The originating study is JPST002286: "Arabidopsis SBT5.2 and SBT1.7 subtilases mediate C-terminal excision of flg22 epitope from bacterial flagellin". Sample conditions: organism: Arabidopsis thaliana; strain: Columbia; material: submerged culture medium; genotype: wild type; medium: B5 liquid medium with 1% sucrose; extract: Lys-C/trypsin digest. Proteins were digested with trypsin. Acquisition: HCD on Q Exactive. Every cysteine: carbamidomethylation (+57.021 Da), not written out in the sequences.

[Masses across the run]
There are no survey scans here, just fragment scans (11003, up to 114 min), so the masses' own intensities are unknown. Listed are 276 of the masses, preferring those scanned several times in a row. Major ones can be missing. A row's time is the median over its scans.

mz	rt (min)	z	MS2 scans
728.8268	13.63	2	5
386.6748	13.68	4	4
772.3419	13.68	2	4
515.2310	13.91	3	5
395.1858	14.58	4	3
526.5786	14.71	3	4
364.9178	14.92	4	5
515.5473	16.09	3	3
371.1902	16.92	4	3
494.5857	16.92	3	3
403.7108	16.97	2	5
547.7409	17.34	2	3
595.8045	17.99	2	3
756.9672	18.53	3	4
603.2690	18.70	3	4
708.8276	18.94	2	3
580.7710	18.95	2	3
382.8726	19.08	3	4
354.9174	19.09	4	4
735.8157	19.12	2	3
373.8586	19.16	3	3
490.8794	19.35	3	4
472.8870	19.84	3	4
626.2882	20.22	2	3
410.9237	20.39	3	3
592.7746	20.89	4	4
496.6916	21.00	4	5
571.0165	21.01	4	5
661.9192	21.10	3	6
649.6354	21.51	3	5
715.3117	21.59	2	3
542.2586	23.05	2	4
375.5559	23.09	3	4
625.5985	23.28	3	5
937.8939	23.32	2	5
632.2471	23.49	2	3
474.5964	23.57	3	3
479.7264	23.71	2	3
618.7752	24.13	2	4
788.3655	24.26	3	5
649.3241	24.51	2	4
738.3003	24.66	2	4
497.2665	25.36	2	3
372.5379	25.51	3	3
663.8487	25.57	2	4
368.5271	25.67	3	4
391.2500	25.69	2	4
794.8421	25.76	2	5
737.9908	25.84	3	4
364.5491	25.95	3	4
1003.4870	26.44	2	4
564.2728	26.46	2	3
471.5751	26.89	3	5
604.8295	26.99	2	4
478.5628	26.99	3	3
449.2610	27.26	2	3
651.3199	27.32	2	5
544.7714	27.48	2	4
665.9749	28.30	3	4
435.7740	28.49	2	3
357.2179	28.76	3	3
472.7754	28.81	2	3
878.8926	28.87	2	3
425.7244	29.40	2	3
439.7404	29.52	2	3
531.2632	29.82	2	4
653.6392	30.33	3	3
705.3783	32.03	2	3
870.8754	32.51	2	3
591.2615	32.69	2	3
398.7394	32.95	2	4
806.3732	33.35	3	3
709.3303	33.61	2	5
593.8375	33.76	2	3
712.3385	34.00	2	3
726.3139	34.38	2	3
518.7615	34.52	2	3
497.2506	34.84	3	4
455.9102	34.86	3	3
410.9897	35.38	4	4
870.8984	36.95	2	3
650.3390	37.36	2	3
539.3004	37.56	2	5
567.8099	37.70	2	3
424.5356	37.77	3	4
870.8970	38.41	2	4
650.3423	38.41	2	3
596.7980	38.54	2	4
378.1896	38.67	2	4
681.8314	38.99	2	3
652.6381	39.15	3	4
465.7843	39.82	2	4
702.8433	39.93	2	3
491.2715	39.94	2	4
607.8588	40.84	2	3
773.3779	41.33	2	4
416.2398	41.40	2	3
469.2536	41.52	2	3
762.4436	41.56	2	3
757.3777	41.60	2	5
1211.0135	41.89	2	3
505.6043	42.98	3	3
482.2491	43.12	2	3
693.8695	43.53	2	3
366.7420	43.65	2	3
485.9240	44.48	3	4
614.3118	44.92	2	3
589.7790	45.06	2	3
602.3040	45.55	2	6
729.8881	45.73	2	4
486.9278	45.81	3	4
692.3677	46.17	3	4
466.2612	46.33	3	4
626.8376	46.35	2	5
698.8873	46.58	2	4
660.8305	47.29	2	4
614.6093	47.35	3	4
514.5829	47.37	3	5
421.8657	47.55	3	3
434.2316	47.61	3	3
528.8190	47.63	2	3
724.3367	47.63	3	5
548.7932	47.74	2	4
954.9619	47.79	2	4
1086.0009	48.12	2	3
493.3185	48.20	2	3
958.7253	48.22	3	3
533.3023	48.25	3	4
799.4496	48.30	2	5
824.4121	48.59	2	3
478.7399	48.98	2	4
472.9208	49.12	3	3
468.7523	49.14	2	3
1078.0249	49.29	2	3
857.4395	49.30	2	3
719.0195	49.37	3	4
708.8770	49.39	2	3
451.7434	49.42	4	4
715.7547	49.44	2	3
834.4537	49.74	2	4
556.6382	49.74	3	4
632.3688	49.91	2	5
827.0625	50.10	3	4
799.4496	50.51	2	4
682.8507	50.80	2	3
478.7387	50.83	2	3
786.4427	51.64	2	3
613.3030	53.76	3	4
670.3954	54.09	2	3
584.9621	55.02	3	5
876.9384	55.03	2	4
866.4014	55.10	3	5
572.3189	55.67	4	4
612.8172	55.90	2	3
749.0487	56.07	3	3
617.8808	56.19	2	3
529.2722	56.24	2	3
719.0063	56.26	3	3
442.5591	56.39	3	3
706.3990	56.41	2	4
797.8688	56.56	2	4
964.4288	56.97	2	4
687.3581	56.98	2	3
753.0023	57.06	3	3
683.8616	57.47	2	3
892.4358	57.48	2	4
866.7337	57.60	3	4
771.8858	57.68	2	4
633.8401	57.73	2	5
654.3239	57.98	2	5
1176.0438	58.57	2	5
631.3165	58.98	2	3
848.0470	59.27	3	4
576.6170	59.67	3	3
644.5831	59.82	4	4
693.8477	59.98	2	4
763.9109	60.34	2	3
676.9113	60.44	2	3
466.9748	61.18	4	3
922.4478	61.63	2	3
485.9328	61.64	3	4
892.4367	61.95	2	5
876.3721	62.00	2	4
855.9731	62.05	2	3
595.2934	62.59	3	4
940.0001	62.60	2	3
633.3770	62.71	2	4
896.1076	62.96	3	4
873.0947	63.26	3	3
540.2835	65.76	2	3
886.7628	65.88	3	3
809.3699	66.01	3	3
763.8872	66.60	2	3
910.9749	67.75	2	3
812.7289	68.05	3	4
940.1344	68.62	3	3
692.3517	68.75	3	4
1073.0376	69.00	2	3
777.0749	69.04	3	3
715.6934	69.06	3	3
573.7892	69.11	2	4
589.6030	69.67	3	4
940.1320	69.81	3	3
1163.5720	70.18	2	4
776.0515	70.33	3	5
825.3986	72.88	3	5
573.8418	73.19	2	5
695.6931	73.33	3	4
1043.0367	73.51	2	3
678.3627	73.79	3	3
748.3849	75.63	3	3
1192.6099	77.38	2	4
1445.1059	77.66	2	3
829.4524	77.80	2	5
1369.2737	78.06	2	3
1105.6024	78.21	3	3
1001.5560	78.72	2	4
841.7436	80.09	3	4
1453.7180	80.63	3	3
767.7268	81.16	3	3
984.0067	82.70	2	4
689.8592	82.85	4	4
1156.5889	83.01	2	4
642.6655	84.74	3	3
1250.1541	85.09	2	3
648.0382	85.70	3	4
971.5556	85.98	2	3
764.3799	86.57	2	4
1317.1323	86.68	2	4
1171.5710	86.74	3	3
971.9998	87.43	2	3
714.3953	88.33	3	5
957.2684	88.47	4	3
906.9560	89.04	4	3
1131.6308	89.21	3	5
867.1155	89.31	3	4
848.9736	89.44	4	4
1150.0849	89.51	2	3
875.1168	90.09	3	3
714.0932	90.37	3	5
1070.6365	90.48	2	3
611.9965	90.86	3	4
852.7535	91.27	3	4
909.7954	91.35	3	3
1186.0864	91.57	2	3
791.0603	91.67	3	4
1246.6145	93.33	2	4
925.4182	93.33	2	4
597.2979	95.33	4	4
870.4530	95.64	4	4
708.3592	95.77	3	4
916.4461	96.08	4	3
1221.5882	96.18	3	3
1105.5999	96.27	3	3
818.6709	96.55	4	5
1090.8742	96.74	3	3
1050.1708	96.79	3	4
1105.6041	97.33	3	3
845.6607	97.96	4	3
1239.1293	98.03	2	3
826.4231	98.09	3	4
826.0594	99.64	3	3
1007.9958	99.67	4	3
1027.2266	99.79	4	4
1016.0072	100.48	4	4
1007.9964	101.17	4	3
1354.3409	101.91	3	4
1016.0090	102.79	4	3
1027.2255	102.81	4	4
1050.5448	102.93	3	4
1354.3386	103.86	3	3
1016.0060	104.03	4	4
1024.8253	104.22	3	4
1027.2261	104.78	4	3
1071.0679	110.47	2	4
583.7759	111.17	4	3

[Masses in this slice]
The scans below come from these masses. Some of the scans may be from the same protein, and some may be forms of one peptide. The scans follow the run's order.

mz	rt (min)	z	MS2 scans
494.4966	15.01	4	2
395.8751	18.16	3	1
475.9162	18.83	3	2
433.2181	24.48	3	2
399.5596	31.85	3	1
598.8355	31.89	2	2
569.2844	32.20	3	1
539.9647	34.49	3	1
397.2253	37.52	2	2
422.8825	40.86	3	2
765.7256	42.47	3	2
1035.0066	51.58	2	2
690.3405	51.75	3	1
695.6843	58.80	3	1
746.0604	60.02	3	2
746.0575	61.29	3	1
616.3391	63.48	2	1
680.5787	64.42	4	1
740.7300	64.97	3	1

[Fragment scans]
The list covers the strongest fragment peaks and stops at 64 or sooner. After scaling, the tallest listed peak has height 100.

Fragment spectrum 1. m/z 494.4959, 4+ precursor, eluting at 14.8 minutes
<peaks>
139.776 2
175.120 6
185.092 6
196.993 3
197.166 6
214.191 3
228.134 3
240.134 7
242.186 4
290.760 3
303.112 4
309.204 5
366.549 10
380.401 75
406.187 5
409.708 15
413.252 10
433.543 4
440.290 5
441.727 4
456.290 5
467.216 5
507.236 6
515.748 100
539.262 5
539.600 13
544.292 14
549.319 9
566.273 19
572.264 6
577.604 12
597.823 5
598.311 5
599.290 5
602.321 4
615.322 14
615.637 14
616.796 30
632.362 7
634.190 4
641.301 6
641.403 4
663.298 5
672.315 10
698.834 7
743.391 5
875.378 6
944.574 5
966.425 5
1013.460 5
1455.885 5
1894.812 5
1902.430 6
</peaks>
Peptide matches:
1. KLNGMAQTTPDRQQACR, confident
From: Non-specific lipid-transfer protein 4 (LTP4, Q9LLR6, Arabidopsis thaliana)
What each peak is: y1 = 175.120 | y3 = 406.187 | y6++ = 409.708 | y7++ = 467.216 | y8++ = 515.748 | y9++ = 566.273 | y10++ = 616.796 | b2 = 242.186 | b4 = 413.252 | b5 = 544.292 | b6 = 615.322 | b7 = 743.391 | y8-NH3 = 1013.460 | y8-NH3++ = 507.236 | y11-NH3++ = 672.315 | b6-NH3 = 598.311 | a2 = 214.191 | internal LN = 228.134 | internal NGM = 303.112

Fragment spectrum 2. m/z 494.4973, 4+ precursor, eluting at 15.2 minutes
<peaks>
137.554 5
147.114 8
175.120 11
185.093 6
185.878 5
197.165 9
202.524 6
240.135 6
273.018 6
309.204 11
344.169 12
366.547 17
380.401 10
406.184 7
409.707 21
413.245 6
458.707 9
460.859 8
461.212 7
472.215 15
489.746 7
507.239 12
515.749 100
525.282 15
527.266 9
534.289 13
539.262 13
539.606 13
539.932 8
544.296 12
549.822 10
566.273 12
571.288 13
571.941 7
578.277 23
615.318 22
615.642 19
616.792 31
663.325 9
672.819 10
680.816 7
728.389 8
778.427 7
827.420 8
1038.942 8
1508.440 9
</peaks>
The same precursor as scan 1 and at about the same time. The peaks in common include scan 1's b5, b6, y1, y3, y6++, y8++, y9++ and y10++.
Peptide matches:
1. KLNGMAQTTPDRQQACR, confident
From: Non-specific lipid-transfer protein 4 (LTP4, Q9LLR6, Arabidopsis thaliana)
What each peak is: y1 = 175.120 | y3 = 406.184 | y6++ = 409.707 | y8++ = 515.749 | y8+++ = 344.169 | y9++ = 566.273 | y10++ = 616.792 | y11++ = 680.816 | b4 = 413.245 | b5 = 544.296 | b6 = 615.318 | y7-NH3++ = 458.707 | y8-NH3++ = 507.239 | b5-NH3 = 527.266 | b8-NH3 = 827.420

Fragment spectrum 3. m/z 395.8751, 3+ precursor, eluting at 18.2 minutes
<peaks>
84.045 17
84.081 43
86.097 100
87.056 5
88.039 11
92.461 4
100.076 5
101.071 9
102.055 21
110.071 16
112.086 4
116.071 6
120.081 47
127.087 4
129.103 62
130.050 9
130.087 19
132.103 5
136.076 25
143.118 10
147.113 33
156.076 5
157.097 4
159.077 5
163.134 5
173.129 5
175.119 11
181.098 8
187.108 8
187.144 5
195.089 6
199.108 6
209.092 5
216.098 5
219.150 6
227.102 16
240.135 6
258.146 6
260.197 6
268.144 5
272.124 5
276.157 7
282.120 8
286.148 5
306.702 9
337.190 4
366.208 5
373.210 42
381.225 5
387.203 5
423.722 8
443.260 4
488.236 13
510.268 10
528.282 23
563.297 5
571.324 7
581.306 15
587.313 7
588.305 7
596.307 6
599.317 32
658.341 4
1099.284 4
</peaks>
Peptide matches:
1. ERIEAVDPEK, confident
From: MLP-like protein 34 (MLP34, Q9SSK7, Arabidopsis thaliana)
What each peak is: y1 = 147.113 | y2 = 276.157 | y3 = 373.210 | y3++ = 187.108 | y4 = 488.236 | y5 = 587.313 | y6 = 658.341 | b2 = 286.148 | b4 = 528.282 | b5 = 599.317 | y1-H2O = 129.103 | y1-NH3 = 130.087 | y2-H2O = 258.146 | b2-H2O = 268.144 | b3-H2O = 381.225 | b4-H2O = 510.268 | b5-H2O = 581.306 | a1 = 102.055 | a5 = 571.324 | internal PE-CO = 199.108 | internal PE-H2O = 209.092 | internal PE = 227.102 | E-H2O immonium = 84.045 | K-NH3 immonium = 84.081 | L/I immonium = 86.097 | D immonium = 88.039 | R-NH3 immonium = 112.086

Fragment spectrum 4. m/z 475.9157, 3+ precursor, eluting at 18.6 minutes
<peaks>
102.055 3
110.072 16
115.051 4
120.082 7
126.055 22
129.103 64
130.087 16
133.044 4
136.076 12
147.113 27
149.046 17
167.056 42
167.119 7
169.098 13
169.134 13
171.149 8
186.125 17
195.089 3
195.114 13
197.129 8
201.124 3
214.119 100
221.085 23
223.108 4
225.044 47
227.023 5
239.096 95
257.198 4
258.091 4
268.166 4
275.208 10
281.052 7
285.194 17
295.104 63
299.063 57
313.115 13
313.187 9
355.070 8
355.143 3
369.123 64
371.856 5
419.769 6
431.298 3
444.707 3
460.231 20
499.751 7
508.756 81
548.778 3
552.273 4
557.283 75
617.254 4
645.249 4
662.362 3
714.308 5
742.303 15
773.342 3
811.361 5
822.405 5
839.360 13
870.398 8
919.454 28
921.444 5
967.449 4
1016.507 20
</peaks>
Peptide matches:
1. GGVVPPPCCAGVKK, confident
From: Non-specific lipid-transfer protein 4 (LTP4, Q9LLR6, Arabidopsis thaliana)
What each peak is: y1 = 147.113 | y2 = 275.208 | y4 = 431.298 | y6 = 662.362 | y7 = 822.405 | y8 = 919.454 | y8++ = 460.231 | y9 = 1016.507 | y9++ = 508.756 | y10++ = 557.283 | b2 = 115.051 | b3 = 214.119 | b4 = 313.187 | y1-H2O = 129.103 | y1-NH3 = 130.087 | y2-H2O = 257.198 | a3 = 186.125 | a4 = 285.194 | internal PPC = 355.143 | internal PCCAGV = 645.249 | C(cam) immonium = 133.044

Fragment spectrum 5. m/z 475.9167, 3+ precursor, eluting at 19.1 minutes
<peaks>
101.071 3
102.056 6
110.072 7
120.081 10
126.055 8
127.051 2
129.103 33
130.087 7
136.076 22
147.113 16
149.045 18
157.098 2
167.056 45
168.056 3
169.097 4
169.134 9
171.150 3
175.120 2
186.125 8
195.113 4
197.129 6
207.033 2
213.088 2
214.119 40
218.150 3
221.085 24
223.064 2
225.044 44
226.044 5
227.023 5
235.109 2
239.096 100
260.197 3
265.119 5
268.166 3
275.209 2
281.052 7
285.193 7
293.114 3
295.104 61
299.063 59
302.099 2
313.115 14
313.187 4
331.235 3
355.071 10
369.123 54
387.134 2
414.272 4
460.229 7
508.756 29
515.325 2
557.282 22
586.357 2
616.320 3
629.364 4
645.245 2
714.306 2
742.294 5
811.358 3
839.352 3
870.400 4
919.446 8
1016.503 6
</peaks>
The same precursor as scan 4. The peaks in common include scan 4's b4, y1, y2, y8, y8++, y9, y9++ and y10++.
Peptide matches:
1. GGVVPPPCCAGVKK, probable
From: Non-specific lipid-transfer protein 4 (LTP4, Q9LLR6, Arabidopsis thaliana)
What each peak is: y1 = 147.113 | y2 = 275.209 | y8 = 919.446 | y8++ = 460.229 | y9 = 1016.503 | y9++ = 508.756 | y10++ = 557.282 | b3 = 214.119 | b4 = 313.187 | y1-H2O = 129.103 | y1-NH3 = 130.087 | y4-NH3 = 414.272 | a3 = 186.125 | a4 = 285.193

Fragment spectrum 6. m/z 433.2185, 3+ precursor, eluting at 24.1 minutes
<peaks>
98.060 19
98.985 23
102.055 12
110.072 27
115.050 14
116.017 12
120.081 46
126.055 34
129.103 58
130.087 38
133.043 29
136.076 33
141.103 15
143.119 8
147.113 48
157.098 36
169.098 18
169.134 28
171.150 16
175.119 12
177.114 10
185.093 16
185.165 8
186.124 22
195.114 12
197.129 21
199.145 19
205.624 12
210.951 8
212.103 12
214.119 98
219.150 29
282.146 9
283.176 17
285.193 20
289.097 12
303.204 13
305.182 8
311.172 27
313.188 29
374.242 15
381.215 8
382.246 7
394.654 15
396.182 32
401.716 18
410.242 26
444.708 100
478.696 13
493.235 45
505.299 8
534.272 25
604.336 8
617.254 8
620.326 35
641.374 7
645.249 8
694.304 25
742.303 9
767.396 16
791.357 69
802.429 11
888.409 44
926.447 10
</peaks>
Against scan 4, this peptide measures about 128.09 Da lighter. The peaks in common include that scan's b2, b3, b4 and y1. Moved by the same mass, divided by the ion's charge: that scan's y4 to 303.204 (y3 here), y6 to 534.272 (y5 here), y7 to 694.304 (y6 here), y8 to 791.357 (y7 here), y8++ to 396.182 (y7++ here).
Peptide matches:
1. GGVVPPPCCAGVK, confident
From: Non-specific lipid-transfer protein 4 (LTP4, Q9LLR6, Arabidopsis thaliana)
What each peak is: y1 = 147.113 | y3 = 303.204 | y4 = 374.242 | y5 = 534.272 | y6 = 694.304 | y7 = 791.357 | y7++ = 396.182 | y8 = 888.409 | y8++ = 444.708 | y9++ = 493.235 | b2 = 115.050 | b3 = 214.119 | b4 = 313.188 | b5 = 410.242 | y1-H2O = 129.103 | y1-NH3 = 130.087 | y3-H2O = 285.193 | a3 = 186.124 | a5 = 382.246 | internal GV = 157.098 | internal VP-CO = 169.134 | internal VV-CO = 171.150 | internal PP = 195.114 | internal VP = 197.129 | internal VV = 199.145 | internal CAG = 289.097 | internal PCCAGV = 645.249 | C(cam) immonium = 133.043

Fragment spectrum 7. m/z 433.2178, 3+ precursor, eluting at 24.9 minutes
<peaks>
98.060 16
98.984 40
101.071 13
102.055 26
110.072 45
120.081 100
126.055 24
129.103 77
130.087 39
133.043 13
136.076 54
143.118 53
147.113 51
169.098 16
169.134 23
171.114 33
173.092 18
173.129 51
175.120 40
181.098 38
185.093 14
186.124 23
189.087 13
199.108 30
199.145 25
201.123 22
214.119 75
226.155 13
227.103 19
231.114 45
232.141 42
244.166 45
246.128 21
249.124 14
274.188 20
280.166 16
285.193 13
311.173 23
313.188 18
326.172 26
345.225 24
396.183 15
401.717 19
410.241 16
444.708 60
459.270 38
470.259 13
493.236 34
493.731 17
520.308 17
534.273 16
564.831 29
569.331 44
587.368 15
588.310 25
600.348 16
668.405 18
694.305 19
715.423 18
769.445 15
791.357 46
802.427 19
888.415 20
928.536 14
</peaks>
The same precursor as scan 6. Shared peaks include that scan's y1, y5, y6, y7, y7++, y8, y8++ and y9++.
Peptide matches:
1. GGVVPPPCCAGVK, confident
From: Non-specific lipid-transfer protein 4 (LTP4, Q9LLR6, Arabidopsis thaliana)
What each peak is: y1 = 147.113 | y5 = 534.273 | y6 = 694.305 | y7 = 791.357 | y7++ = 396.183 | y8 = 888.415 | y8++ = 444.708 | y9++ = 493.236 | b3 = 214.119 | b4 = 313.188 | b5 = 410.241 | y1-H2O = 129.103 | y1-NH3 = 130.087 | y3-H2O = 285.193 | a3 = 186.124 | C(cam) immonium = 133.043

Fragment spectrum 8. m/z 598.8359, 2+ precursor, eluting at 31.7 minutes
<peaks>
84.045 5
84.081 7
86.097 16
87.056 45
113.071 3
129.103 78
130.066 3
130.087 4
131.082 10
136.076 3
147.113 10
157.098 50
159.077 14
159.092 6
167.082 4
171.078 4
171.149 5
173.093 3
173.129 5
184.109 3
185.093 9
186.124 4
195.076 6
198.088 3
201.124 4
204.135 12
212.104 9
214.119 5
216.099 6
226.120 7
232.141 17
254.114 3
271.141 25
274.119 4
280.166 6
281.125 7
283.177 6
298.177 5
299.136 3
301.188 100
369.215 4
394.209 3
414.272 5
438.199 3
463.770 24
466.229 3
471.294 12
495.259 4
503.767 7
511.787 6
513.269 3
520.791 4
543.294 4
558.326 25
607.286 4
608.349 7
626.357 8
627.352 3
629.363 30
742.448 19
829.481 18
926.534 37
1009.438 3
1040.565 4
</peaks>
Peptide matches:
1. GVNPSLASGLPGK, confident
From: Non-specific lipid-transfer protein 4 (LTP4, Q9LLR6, Arabidopsis thaliana)
What each peak is: y1 = 147.113 | y2 = 204.135 | y3 = 301.188 | y4 = 414.272 | y5 = 471.294 | y6 = 558.326 | y7 = 629.363 | y8 = 742.448 | y9 = 829.481 | y10 = 926.534 | y10++ = 463.770 | y11++ = 520.791 | b2 = 157.098 | b3 = 271.141 | y1-NH3 = 130.087 | y2-H2O = 186.124 | y3-H2O = 283.177 | y11-H2O++ = 511.787 | b3-NH3 = 254.114 | b5-NH3 = 438.199 | a2 = 129.103 | internal AS-CO = 131.082 | internal AS = 159.077 | internal PS-H2O = 167.082 | internal SL-CO = 173.129 | internal NP-CO = 184.109 | internal PS = 185.093 | internal ASG-H2O = 198.088 | internal SL = 201.124 | internal NP = 212.104 | internal VN = 214.119 | internal ASG = 216.099 | internal PSL-H2O = 280.166 | internal NPS-H2O = 281.125 | internal PSL = 298.177 | internal NPS = 299.136 | internal PSLA = 369.215 | internal PSLASG = 513.269 | K-NH3 immonium = 84.081 | L/I immonium = 86.097 | N immonium = 87.056

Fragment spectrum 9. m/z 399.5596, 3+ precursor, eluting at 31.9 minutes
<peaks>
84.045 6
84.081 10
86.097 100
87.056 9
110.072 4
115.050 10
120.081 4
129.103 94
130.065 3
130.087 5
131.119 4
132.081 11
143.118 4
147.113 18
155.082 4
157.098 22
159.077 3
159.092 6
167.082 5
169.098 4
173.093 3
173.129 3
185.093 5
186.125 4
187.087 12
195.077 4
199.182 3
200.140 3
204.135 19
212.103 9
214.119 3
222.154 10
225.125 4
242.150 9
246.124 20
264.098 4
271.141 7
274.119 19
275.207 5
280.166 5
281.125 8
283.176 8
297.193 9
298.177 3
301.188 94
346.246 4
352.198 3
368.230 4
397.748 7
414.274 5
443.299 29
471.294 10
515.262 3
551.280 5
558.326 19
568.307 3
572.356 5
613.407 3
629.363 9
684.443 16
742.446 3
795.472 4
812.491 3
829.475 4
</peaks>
Same neutral mass as scan 8, in a different charge state and at about the same time. Recurring here: scan 8's y2, y3, y4, y5, y6, y7, y8 and y9.
Peptide matches:
1. GVNPSLASGLPGK, confident
From: Non-specific lipid-transfer protein 4 (LTP4, Q9LLR6, Arabidopsis thaliana)
What each peak is: y1 = 147.113 | y2 = 204.135 | y3 = 301.188 | y4 = 414.274 | y5 = 471.294 | y6 = 558.326 | y7 = 629.363 | y8 = 742.446 | y9 = 829.475 | b2 = 157.098 | b3 = 271.141 | b6 = 568.307 | y1-NH3 = 130.087 | y2-H2O = 186.125 | y3-H2O = 283.176 | b6-NH3 = 551.280 | a2 = 129.103 | internal PG = 155.082 | internal AS = 159.077 | internal PS-H2O = 167.082 | internal PS = 185.093 | internal NP = 212.103 | internal VN = 214.119 | internal PSL-H2O = 280.166 | internal PSL = 298.177 | K-NH3 immonium = 84.081 | L/I immonium = 86.097 | N immonium = 87.056

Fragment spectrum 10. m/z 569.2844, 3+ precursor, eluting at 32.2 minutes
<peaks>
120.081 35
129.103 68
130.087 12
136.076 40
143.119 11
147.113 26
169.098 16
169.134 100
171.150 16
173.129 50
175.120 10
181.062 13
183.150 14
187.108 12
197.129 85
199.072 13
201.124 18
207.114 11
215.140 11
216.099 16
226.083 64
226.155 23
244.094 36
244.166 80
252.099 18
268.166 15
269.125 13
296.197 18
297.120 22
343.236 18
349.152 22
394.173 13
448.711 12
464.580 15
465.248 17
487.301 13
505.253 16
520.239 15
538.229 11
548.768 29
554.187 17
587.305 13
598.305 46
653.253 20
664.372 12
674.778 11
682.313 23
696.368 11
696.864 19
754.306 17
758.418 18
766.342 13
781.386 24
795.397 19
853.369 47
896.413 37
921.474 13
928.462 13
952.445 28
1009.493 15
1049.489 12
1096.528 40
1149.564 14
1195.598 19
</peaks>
Peptide matches:
1. ENAPVVSIDGHEDVPK, confident
From: KDEL-tailed cysteine endopeptidase CEP1 (CEP1, Q9FGR9, Arabidopsis thaliana)
What each peak is: y1 = 147.113 | y2 = 244.166 | y3 = 343.236 | y5 = 587.305 | y7 = 781.386 | y8 = 896.413 | y8++ = 448.711 | y9 = 1009.493 | y9++ = 505.253 | y10 = 1096.528 | y10++ = 548.768 | y11 = 1195.598 | y11++ = 598.305 | y13++ = 696.368 | y13+++ = 464.580 | b2 = 244.094 | b13++ = 682.313 | y1-H2O = 129.103 | y1-NH3 = 130.087 | y2-H2O = 226.155 | b2-H2O = 226.083 | b3-H2O = 297.120 | b4-H2O = 394.173 | a2 = 216.099 | internal APV = 268.166 | internal PVV = 296.197 | y13++ M+1 = 696.864

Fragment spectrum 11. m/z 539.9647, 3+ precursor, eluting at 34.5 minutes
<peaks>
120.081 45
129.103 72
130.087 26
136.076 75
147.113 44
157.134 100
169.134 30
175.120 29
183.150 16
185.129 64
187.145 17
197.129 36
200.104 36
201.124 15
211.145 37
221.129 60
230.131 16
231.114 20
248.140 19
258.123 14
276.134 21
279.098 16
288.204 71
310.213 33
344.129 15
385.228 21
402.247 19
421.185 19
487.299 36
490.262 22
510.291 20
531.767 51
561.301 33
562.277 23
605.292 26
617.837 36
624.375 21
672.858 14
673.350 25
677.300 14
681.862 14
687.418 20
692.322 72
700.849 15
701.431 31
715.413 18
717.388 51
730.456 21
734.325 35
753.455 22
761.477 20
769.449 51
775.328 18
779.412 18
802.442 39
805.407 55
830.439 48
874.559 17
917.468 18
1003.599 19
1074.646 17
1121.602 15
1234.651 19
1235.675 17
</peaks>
Peptide matches:
1. ALAQCAELYRPVVK, confident
From: hypothetical protein (At3g17130, A0A384KEH2, Arabidopsis thaliana)
What each peak is: y1 = 147.113 | y6 = 761.477 | y7 = 874.559 | y8 = 1003.599 | y9 = 1074.646 | y10 = 1234.651 | y10++ = 617.837 | y11++ = 681.862 | y12++ = 717.388 | b2 = 185.129 | y1-H2O = 129.103 | y1-NH3 = 130.087 | y11-H2O++ = 672.858 | y11-NH3++ = 673.350 | a2 = 157.134 | Y immonium = 136.076
Apparently also in the isolation window: YDDSLAAGLR, charge 2, m/z 540.77; its peaks: y1 = 175.120 | b2 = 279.098 | y2 = 288.204 | y5 = 487.299 | y7 = 687.418 | y8 = 802.442 | y9 = 917.468

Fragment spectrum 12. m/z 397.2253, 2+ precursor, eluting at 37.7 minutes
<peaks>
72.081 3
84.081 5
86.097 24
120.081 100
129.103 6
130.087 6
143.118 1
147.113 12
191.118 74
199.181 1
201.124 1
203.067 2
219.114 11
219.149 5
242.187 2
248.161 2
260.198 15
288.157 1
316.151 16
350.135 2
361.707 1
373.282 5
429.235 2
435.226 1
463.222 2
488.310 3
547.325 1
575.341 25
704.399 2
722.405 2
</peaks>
Peptide matches:
1. AFSDILK, confident
From: Fasciclin-like arabinogalactan protein 2 (FLA2, Q9SU13, Arabidopsis thaliana)
What each peak is: y1 = 147.113 | y2 = 260.198 | y3 = 373.282 | y4 = 488.310 | y5 = 575.341 | y6 = 722.405 | y6++ = 361.707 | b2 = 219.114 | y1-H2O = 129.103 | y1-NH3 = 130.087 | y2-H2O = 242.187 | y6-H2O = 704.399 | a2 = 191.118 | internal SD = 203.067 | internal SDI = 316.151 | internal FSD = 350.135 | internal SDIL = 429.235 | internal FSDI = 463.222 | K-NH3 immonium = 84.081 | L/I immonium = 86.097 | F immonium = 120.081

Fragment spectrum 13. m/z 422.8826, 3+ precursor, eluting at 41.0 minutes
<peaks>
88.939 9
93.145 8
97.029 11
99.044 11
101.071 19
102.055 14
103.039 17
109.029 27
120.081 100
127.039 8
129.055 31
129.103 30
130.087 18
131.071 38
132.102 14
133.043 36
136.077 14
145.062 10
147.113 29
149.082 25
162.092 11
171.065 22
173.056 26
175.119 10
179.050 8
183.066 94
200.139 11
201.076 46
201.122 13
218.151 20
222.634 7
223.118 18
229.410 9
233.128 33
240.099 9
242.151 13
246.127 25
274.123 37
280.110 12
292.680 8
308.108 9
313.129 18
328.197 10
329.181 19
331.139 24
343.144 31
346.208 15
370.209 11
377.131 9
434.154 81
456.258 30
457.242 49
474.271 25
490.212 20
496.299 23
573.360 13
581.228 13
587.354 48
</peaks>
Peptide matches:
1. CLCFVIQQAK, confident
From: Non-specific lipid transfer protein GPI-anchored 1 (LTPG1, Q9C7F7, Arabidopsis thaliana)
What each peak is: y1 = 147.113 | y2 = 218.151 | y3 = 346.208 | y4 = 474.271 | y5 = 587.354 | b2 = 274.123 | b3 = 434.154 | b4 = 581.228 | y1-H2O = 129.103 | y1-NH3 = 130.087 | y2-H2O = 200.139 | y2-NH3 = 201.122 | y3-H2O = 328.197 | y3-NH3 = 329.181 | y4-H2O = 456.258 | y4-NH3 = 457.242 | a1 = 133.043 | a2 = 246.127 | internal IQQ = 370.209 | Q immonium = 101.071 | F immonium = 120.081

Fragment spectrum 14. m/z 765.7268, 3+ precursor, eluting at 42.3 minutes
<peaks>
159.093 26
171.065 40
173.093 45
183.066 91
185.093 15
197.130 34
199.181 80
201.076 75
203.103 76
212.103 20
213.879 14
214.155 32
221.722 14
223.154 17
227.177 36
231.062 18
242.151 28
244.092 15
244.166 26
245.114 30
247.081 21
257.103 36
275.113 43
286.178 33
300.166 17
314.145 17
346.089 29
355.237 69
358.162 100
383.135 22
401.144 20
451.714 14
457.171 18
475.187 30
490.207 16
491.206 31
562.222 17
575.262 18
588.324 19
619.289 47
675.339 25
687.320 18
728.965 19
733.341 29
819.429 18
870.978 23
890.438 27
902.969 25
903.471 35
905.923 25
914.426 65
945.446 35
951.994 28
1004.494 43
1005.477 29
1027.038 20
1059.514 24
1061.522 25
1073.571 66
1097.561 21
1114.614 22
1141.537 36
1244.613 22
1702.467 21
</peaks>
Peptide matches:
1. LIQLPTSCQLHNASITNCPK, probable
From: Non-specific lipid transfer protein GPI-anchored 1 (LTPG1, Q9C7F7, Arabidopsis thaliana)
What each peak is: y2 = 244.166 | y5 = 619.289 | y8 = 890.438 | y9 = 1004.494 | y10 = 1141.537 | y16++ = 914.426 | b2 = 227.177 | b3 = 355.237 | y16-NH3++ = 905.923 | a2 = 199.181

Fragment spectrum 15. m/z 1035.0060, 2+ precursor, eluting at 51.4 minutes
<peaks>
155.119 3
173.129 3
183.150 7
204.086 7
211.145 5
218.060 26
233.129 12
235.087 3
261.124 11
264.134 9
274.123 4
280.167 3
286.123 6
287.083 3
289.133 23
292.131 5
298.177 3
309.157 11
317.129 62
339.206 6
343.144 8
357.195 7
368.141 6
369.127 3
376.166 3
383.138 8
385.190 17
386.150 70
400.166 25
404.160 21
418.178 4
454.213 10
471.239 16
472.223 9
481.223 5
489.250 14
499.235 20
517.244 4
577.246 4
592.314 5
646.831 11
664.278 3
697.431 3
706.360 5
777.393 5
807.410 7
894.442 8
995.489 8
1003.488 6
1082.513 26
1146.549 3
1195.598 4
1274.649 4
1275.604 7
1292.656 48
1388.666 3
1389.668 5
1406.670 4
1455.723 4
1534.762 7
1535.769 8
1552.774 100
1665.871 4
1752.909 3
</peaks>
Peptide matches:
1. CGVSIPYPISTSTNCATIK, confident
From: Non-specific lipid-transfer protein 4 (LTP4, Q9LLR6, Arabidopsis thaliana)
What each peak is: y5 = 592.314 | y6 = 706.360 | y7 = 807.410 | y8 = 894.442 | y9 = 995.489 | y10 = 1082.513 | y11 = 1195.598 | y12 = 1292.656 | y12++ = 646.831 | y13 = 1455.723 | y14 = 1552.774 | y15 = 1665.871 | y16 = 1752.909 | b2 = 218.060 | b3 = 317.129 | b4 = 404.160 | b5 = 517.244 | y12-H2O = 1274.649 | y14-H2O = 1534.762 | y14-NH3 = 1535.769 | b4-H2O = 386.150 | b5-H2O = 499.235 | a3 = 289.133 | a4 = 376.166 | a5 = 489.250 | internal IP-CO = 183.150 | internal IP = 211.145 | internal PY-CO = 233.129 | internal PY = 261.124 | internal SIP-H2O = 280.167 | internal SIP = 298.177

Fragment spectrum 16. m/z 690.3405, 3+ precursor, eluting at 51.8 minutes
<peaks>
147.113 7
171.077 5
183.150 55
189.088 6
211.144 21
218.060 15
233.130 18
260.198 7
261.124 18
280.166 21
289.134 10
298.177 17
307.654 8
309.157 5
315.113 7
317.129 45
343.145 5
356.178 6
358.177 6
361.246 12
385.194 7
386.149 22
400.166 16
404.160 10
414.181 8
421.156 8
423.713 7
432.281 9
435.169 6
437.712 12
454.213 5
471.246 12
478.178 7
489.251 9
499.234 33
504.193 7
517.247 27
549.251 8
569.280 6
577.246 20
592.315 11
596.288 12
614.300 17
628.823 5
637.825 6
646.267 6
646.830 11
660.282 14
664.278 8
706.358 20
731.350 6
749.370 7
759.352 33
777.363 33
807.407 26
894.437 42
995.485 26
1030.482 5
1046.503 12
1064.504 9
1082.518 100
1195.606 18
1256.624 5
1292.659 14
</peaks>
The same neutral mass as scan 15, at another charge and at about the same time. Recurring here: scan 15's y6, y7, y8, y9, y10, y11, y12 and y12++.
Peptide matches:
1. CGVSIPYPISTSTNCATIK, confident
From: Non-specific lipid-transfer protein 4 (LTP4, Q9LLR6, Arabidopsis thaliana)
What each peak is: y1 = 147.113 | y2 = 260.198 | y3 = 361.246 | y4 = 432.281 | y5 = 592.315 | y6 = 706.358 | y7 = 807.407 | y8 = 894.437 | y9 = 995.485 | y10 = 1082.518 | y11 = 1195.606 | y12 = 1292.659 | y12++ = 646.830 | b2 = 218.060 | b3 = 317.129 | b4 = 404.160 | b5 = 517.247 | b6 = 614.300 | b7 = 777.363 | y10-H2O = 1064.504 | y12-H2O++ = 637.825 | b4-H2O = 386.149 | b5-H2O = 499.234 | b6-H2O = 596.288 | b7-H2O = 759.352 | a3 = 289.134 | a5 = 489.251 | a7 = 749.370 | internal ST-H2O = 171.077 | internal IP-CO = 183.150 | internal ST = 189.088 | internal IP = 211.144 | internal PY-CO = 233.130 | internal PY = 261.124 | internal SIP-H2O = 280.166 | internal SIP = 298.177 | internal PYP = 358.177

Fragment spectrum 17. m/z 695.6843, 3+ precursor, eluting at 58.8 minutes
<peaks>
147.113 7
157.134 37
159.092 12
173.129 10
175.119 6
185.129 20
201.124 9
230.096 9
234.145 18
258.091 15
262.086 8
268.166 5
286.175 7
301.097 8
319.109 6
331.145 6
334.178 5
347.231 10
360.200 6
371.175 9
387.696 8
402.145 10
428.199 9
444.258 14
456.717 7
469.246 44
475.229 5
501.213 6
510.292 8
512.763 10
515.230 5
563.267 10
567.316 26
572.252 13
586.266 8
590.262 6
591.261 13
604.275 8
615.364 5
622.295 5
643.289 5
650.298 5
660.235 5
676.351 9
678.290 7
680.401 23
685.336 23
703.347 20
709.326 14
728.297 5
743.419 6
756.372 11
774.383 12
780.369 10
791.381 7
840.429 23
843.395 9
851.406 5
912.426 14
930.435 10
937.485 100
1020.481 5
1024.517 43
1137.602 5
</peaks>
Peptide matches:
1. AITCGTVASSLSPCLGYLSK, confident
From: Non-specific lipid-transfer protein 4 (LTP4, Q9LLR6, Arabidopsis thaliana)
What each peak is: y1 = 147.113 | y2 = 234.145 | y3 = 347.231 | y4 = 510.292 | y5 = 567.316 | y6 = 680.401 | y7 = 840.429 | y8 = 937.485 | y8++ = 469.246 | y9 = 1024.517 | y9++ = 512.763 | y10 = 1137.602 | b2 = 185.129 | b3 = 286.175 | b6 = 604.275 | b7 = 703.347 | b8 = 774.383 | b3-H2O = 268.166 | b4-H2O = 428.199 | b6-H2O = 586.266 | b7-H2O = 685.336 | b8-H2O = 756.372 | b10-H2O = 930.435 | a2 = 157.134 | internal TV-CO = 173.129 | internal TV = 201.124 | internal PC-CO = 230.096 | internal PC = 258.091 | internal TC = 262.086 | internal TCG-H2O = 301.097 | internal TCG = 319.109 | internal CLG = 331.145 | internal LGY = 334.178 | internal PCL = 371.175 | internal PCLGY = 591.261

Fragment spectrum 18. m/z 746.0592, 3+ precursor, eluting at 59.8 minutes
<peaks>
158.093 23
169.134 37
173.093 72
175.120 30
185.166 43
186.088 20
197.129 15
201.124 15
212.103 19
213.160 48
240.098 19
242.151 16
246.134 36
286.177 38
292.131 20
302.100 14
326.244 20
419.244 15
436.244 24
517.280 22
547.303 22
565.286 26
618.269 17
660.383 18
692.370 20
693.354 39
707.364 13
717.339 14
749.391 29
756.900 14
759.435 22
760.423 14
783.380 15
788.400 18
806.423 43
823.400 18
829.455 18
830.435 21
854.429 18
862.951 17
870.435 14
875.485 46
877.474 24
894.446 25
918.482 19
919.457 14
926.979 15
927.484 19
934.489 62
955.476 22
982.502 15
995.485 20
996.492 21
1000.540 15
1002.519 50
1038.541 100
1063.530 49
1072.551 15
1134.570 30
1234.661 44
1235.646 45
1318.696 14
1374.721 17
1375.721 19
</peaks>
Peptide matches:
1. TALVLYHGM(+15.99)PVYQSLQMLR, confident
From: Fasciclin-like arabinogalactan protein 2 (FLA2, Q9SU13, Arabidopsis thaliana)
What each peak is: y1 = 175.120 | y3 = 419.244 | y4 = 547.303 | y5 = 660.383 | y7 = 875.485 | y8 = 1038.541 | y10 = 1234.661 | y13++ = 788.400 | b2 = 173.093 | b3 = 286.177 | b9 = 1002.519 | y1-NH3 = 158.093 | y12-CH4SO = 1374.721 | internal LVL = 326.244 | y12-CH4SO M+1 = 1375.721

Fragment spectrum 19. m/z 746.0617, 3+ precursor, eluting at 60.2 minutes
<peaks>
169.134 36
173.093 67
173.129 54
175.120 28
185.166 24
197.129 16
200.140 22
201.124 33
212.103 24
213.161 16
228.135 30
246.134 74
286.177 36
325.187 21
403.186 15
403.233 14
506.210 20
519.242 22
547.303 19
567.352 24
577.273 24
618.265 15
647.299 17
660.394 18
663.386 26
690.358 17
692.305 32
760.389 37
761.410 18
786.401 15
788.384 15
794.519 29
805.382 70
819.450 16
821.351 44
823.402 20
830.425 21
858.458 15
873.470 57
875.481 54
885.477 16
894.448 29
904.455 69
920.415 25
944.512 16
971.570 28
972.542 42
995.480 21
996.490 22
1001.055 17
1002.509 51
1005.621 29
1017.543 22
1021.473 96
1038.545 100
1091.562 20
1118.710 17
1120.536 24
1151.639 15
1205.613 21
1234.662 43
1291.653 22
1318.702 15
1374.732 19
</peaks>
Same precursor as scan 18 and at about the same time. The peaks in common include that scan's b3, b9, y1, y4, y5, y7, y8 and y10.
Peptide matches:
1. TALVLYHGM(+15.99)PVYQSLQMLR, confident
From: Fasciclin-like arabinogalactan protein 2 (FLA2, Q9SU13, Arabidopsis thaliana)
What each peak is: y1 = 175.120 | y4 = 547.303 | y5 = 660.394 | y7 = 875.481 | y8 = 1038.545 | y10 = 1234.662 | b2 = 173.093 | b3 = 286.177 | b9 = 1002.509 | y7-NH3 = 858.458 | y12-CH4SO = 1374.732

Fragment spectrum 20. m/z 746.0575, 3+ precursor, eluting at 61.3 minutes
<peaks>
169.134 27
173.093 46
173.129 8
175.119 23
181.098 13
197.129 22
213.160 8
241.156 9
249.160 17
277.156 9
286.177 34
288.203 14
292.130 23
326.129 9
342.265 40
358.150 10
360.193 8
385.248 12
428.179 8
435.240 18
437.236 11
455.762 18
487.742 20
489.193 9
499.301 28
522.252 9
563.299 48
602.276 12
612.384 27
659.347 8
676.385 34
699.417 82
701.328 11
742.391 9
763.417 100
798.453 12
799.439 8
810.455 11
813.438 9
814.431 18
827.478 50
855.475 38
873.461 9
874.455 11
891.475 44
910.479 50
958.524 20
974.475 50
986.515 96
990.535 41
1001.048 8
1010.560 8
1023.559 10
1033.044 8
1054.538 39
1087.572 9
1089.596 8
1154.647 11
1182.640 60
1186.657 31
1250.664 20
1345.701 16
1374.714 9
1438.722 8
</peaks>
Same precursor as scan 18. A modification may sit on another residue here, which would move the fragments between the two sites. Recurring here: that scan's b2, b3 and y1.
Peptide matches:
1. TALVLYHGMPVYQSLQM(+15.99)LR, confident
From: Fasciclin-like arabinogalactan protein 2 (FLA2, Q9SU13, Arabidopsis thaliana)
What each peak is: y1 = 175.119 | y2 = 288.203 | y3 = 435.240 | y4 = 563.299 | y5 = 676.385 | y6 = 763.417 | y7 = 891.475 | y8 = 1054.538 | y10 = 1250.664 | y12 = 1438.722 | b2 = 173.093 | b3 = 286.177 | b4 = 385.248 | b7 = 798.453 | b8 = 855.475 | b9 = 986.515 | b11 = 1182.640 | b12 = 1345.701 | y4-CH4SO = 499.301 | y5-CH4SO = 612.384 | y6-CH4SO = 699.417 | y7-H2O = 873.461 | y7-NH3 = 874.455 | y7-H2O++ = 437.236 | y8-CH4SO = 990.535 | y10-CH4SO = 1186.657 | a8 = 827.478 | a9 = 958.524 | a11 = 1154.647 | internal PV-CO = 169.134 | internal PV = 197.129 | internal LV = 213.160 | internal LY-CO = 249.160 | internal LY = 277.156 | internal YQ = 292.130 | internal HGM = 326.129 | internal YHG = 358.150 | internal PVY = 360.193 | internal YHGM = 489.193

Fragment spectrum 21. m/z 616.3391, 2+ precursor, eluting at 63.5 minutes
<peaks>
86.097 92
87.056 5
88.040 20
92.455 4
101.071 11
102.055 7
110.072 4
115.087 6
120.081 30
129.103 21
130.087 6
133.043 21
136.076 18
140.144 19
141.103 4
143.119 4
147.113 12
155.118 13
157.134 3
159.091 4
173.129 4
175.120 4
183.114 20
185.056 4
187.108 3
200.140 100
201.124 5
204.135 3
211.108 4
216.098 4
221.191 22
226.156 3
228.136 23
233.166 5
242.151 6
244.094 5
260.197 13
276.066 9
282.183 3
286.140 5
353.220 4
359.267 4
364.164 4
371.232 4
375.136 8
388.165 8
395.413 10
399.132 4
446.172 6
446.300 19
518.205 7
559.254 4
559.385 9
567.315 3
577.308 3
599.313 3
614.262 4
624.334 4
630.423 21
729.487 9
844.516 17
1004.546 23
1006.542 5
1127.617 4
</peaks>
Peptide matches:
1. NLCDVAISVLK, confident
From: hypothetical protein (At3g17130, A0A384KEH2, Arabidopsis thaliana)
What each peak is: y1 = 147.113 | y2 = 260.197 | y3 = 359.267 | y4 = 446.300 | y5 = 559.385 | y6 = 630.423 | y7 = 729.487 | y8 = 844.516 | y9 = 1004.546 | b2 = 228.136 | b3 = 388.165 | y1-H2O = 129.103 | y1-NH3 = 130.087 | b2-NH3 = 211.108 | a1 = 87.056 | a2 = 200.140 | internal IS-CO = 173.129 | internal IS-H2O = 183.114 | internal SV = 187.108 | internal IS = 201.124 | internal CD = 276.066 | internal DVA = 286.140 | internal VAIS = 371.232 | internal CDV = 375.136 | internal CDVA = 446.172 | L/I immonium = 86.097 | D immonium = 88.040 | C(cam) immonium = 133.043

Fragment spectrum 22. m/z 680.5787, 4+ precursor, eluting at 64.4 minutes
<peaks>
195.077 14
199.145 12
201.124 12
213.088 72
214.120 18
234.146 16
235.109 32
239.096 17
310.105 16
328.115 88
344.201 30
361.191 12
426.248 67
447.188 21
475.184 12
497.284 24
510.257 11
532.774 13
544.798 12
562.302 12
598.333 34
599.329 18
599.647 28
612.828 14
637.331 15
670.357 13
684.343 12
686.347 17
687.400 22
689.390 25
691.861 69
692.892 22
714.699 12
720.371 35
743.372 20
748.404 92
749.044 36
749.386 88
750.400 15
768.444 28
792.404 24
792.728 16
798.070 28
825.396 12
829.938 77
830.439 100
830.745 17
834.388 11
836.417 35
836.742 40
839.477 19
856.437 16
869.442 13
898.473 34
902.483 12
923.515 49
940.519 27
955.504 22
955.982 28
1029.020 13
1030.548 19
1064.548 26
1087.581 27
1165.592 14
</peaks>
Peptide matches:
1. DPDFSTFNHYLSATHLADEINRR, confident
From: Fasciclin-like arabinogalactan protein 2 (FLA2, Q9SU13, Arabidopsis thaliana)
What each peak is: y5 = 687.400 | y5++ = 344.201 | y9++ = 562.302 | y10++ = 612.828 | y12++ = 691.861 | y13++ = 748.404 | y14++ = 829.938 | y15++ = 898.473 | y16++ = 955.504 | y16+++ = 637.331 | y17++ = 1029.020 | y17+++ = 686.347 | y19+++ = 749.044 | y20+++ = 798.070 | y21+++ = 836.417 | b2 = 213.088 | b3 = 328.115 | b4 = 475.184 | y5-NH3 = 670.357 | y7-NH3 = 856.437 | b2-H2O = 195.077 | b3-H2O = 310.105 | a4 = 447.188 | internal LS = 201.124 | internal FS = 235.109 | y19+++ M+1 = 749.386 | y14++ M+1 = 830.439

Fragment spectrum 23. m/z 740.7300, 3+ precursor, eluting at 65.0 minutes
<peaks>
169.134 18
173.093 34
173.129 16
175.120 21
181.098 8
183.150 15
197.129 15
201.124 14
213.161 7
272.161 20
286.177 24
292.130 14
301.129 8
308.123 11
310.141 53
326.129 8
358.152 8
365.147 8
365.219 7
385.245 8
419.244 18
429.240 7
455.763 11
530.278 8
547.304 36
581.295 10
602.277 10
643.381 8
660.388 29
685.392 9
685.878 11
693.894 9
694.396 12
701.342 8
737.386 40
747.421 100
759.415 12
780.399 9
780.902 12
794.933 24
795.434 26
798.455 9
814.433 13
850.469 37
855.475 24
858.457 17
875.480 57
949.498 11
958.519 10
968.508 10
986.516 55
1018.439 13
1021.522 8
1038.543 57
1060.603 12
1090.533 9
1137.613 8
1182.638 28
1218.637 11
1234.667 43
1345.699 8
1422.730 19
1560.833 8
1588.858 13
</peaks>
Against scan 20, this peptide measures about 15.98 Da lighter. Recurring here: scan 20's b3, b4, b7, b8, b9, b11, b12 and y1. Shifted by that mass: scan 20's y4 to 547.304, y5 to 660.388, y6 to 747.421, y7 to 875.480, y8 to 1038.543.
Peptide matches:
1. TALVLYHGMPVYQSLQMLR, confident
From: Fasciclin-like arabinogalactan protein 2 (FLA2, Q9SU13, Arabidopsis thaliana)
What each peak is: y1 = 175.120 | y3 = 419.244 | y4 = 547.304 | y5 = 660.388 | y6 = 747.421 | y7 = 875.480 | y8 = 1038.543 | y9 = 1137.613 | y10 = 1234.667 | y12 = 1422.730 | y13++ = 780.399 | b2 = 173.093 | b3 = 286.177 | b4 = 385.245 | b7 = 798.455 | b8 = 855.475 | b9 = 986.516 | b11 = 1182.638 | b12 = 1345.699 | b13++ = 737.386 | b14++ = 780.902 | y4-NH3 = 530.278 | y7-NH3 = 858.457 | y7-H2O++ = 429.240 | y8-NH3 = 1021.522 | b6-H2O = 643.381 | b9-H2O = 968.508 | a9 = 958.519 | internal PV-CO = 169.134 | internal SL-CO = 173.129 | internal PV = 197.129 | internal SL = 201.124 | internal LV = 213.161 | internal YQ = 292.130 | internal YH = 301.129 | internal HGM = 326.129 | internal YHG = 358.152

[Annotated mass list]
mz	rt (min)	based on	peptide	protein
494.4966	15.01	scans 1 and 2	KLNGMAQTTPDRQQACR	LTP4
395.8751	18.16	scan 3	ERIEAVDPEK	MLP34
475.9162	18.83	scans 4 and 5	GGVVPPPCCAGVKK	LTP4
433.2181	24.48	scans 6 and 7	GGVVPPPCCAGVK	LTP4
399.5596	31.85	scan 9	GVNPSLASGLPGK	LTP4
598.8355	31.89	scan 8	GVNPSLASGLPGK	LTP4
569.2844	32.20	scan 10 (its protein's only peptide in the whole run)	ENAPVVSIDGHEDVPK	CEP1 (rests on one peptide)
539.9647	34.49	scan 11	ALAQCAELYRPVVK	hypothetical protein (A0A384KEH2)
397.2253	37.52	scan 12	AFSDILK	FLA2
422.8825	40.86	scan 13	CLCFVIQQAK	LTPG1
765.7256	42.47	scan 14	LIQLPTSCQLHNASITNCPK	LTPG1
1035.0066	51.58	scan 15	CGVSIPYPISTSTNCATIK	LTP4
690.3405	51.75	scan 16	CGVSIPYPISTSTNCATIK	LTP4
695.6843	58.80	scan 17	AITCGTVASSLSPCLGYLSK	LTP4
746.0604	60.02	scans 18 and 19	TALVLYHGM(+15.99)PVYQSLQMLR	FLA2
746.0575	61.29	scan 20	TALVLYHGMPVYQSLQM(+15.99)LR	FLA2
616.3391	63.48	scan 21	NLCDVAISVLK	hypothetical protein (A0A384KEH2)
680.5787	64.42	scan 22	DPDFSTFNHYLSATHLADEINRR	FLA2
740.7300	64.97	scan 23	TALVLYHGMPVYQSLQMLR	FLA2

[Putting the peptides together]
- Scans 1, 2, 4, 5, 6, 7, 8, 9, 15, 16 and 17: 6 peptides of Non-specific lipid-transfer protein 4 (LTP4, Q9LLR6, Arabidopsis thaliana). These scans cover residues 24-73 and 81-112 of its 112 residues.
- Scans 11 and 21: 2 peptides of hypothetical protein (At3g17130, A0A384KEH2, Arabidopsis thaliana). These scans cover residues 96-109 and 167-177 of its 183 residues.
- Scans 12, 18, 19, 20, 22 and 23: 3 peptides of Fasciclin-like arabinogalactan protein 2 (FLA2, Q9SU13, Arabidopsis thaliana). These scans cover residues 36-58, 202-208 and 250-268 of its 403 residues.
- Scans 13 and 14: 2 peptides of Non-specific lipid transfer protein GPI-anchored 1 (LTPG1, Q9C7F7, Arabidopsis thaliana). These scans cover residues 74-83 and 99-118 of its 193 residues.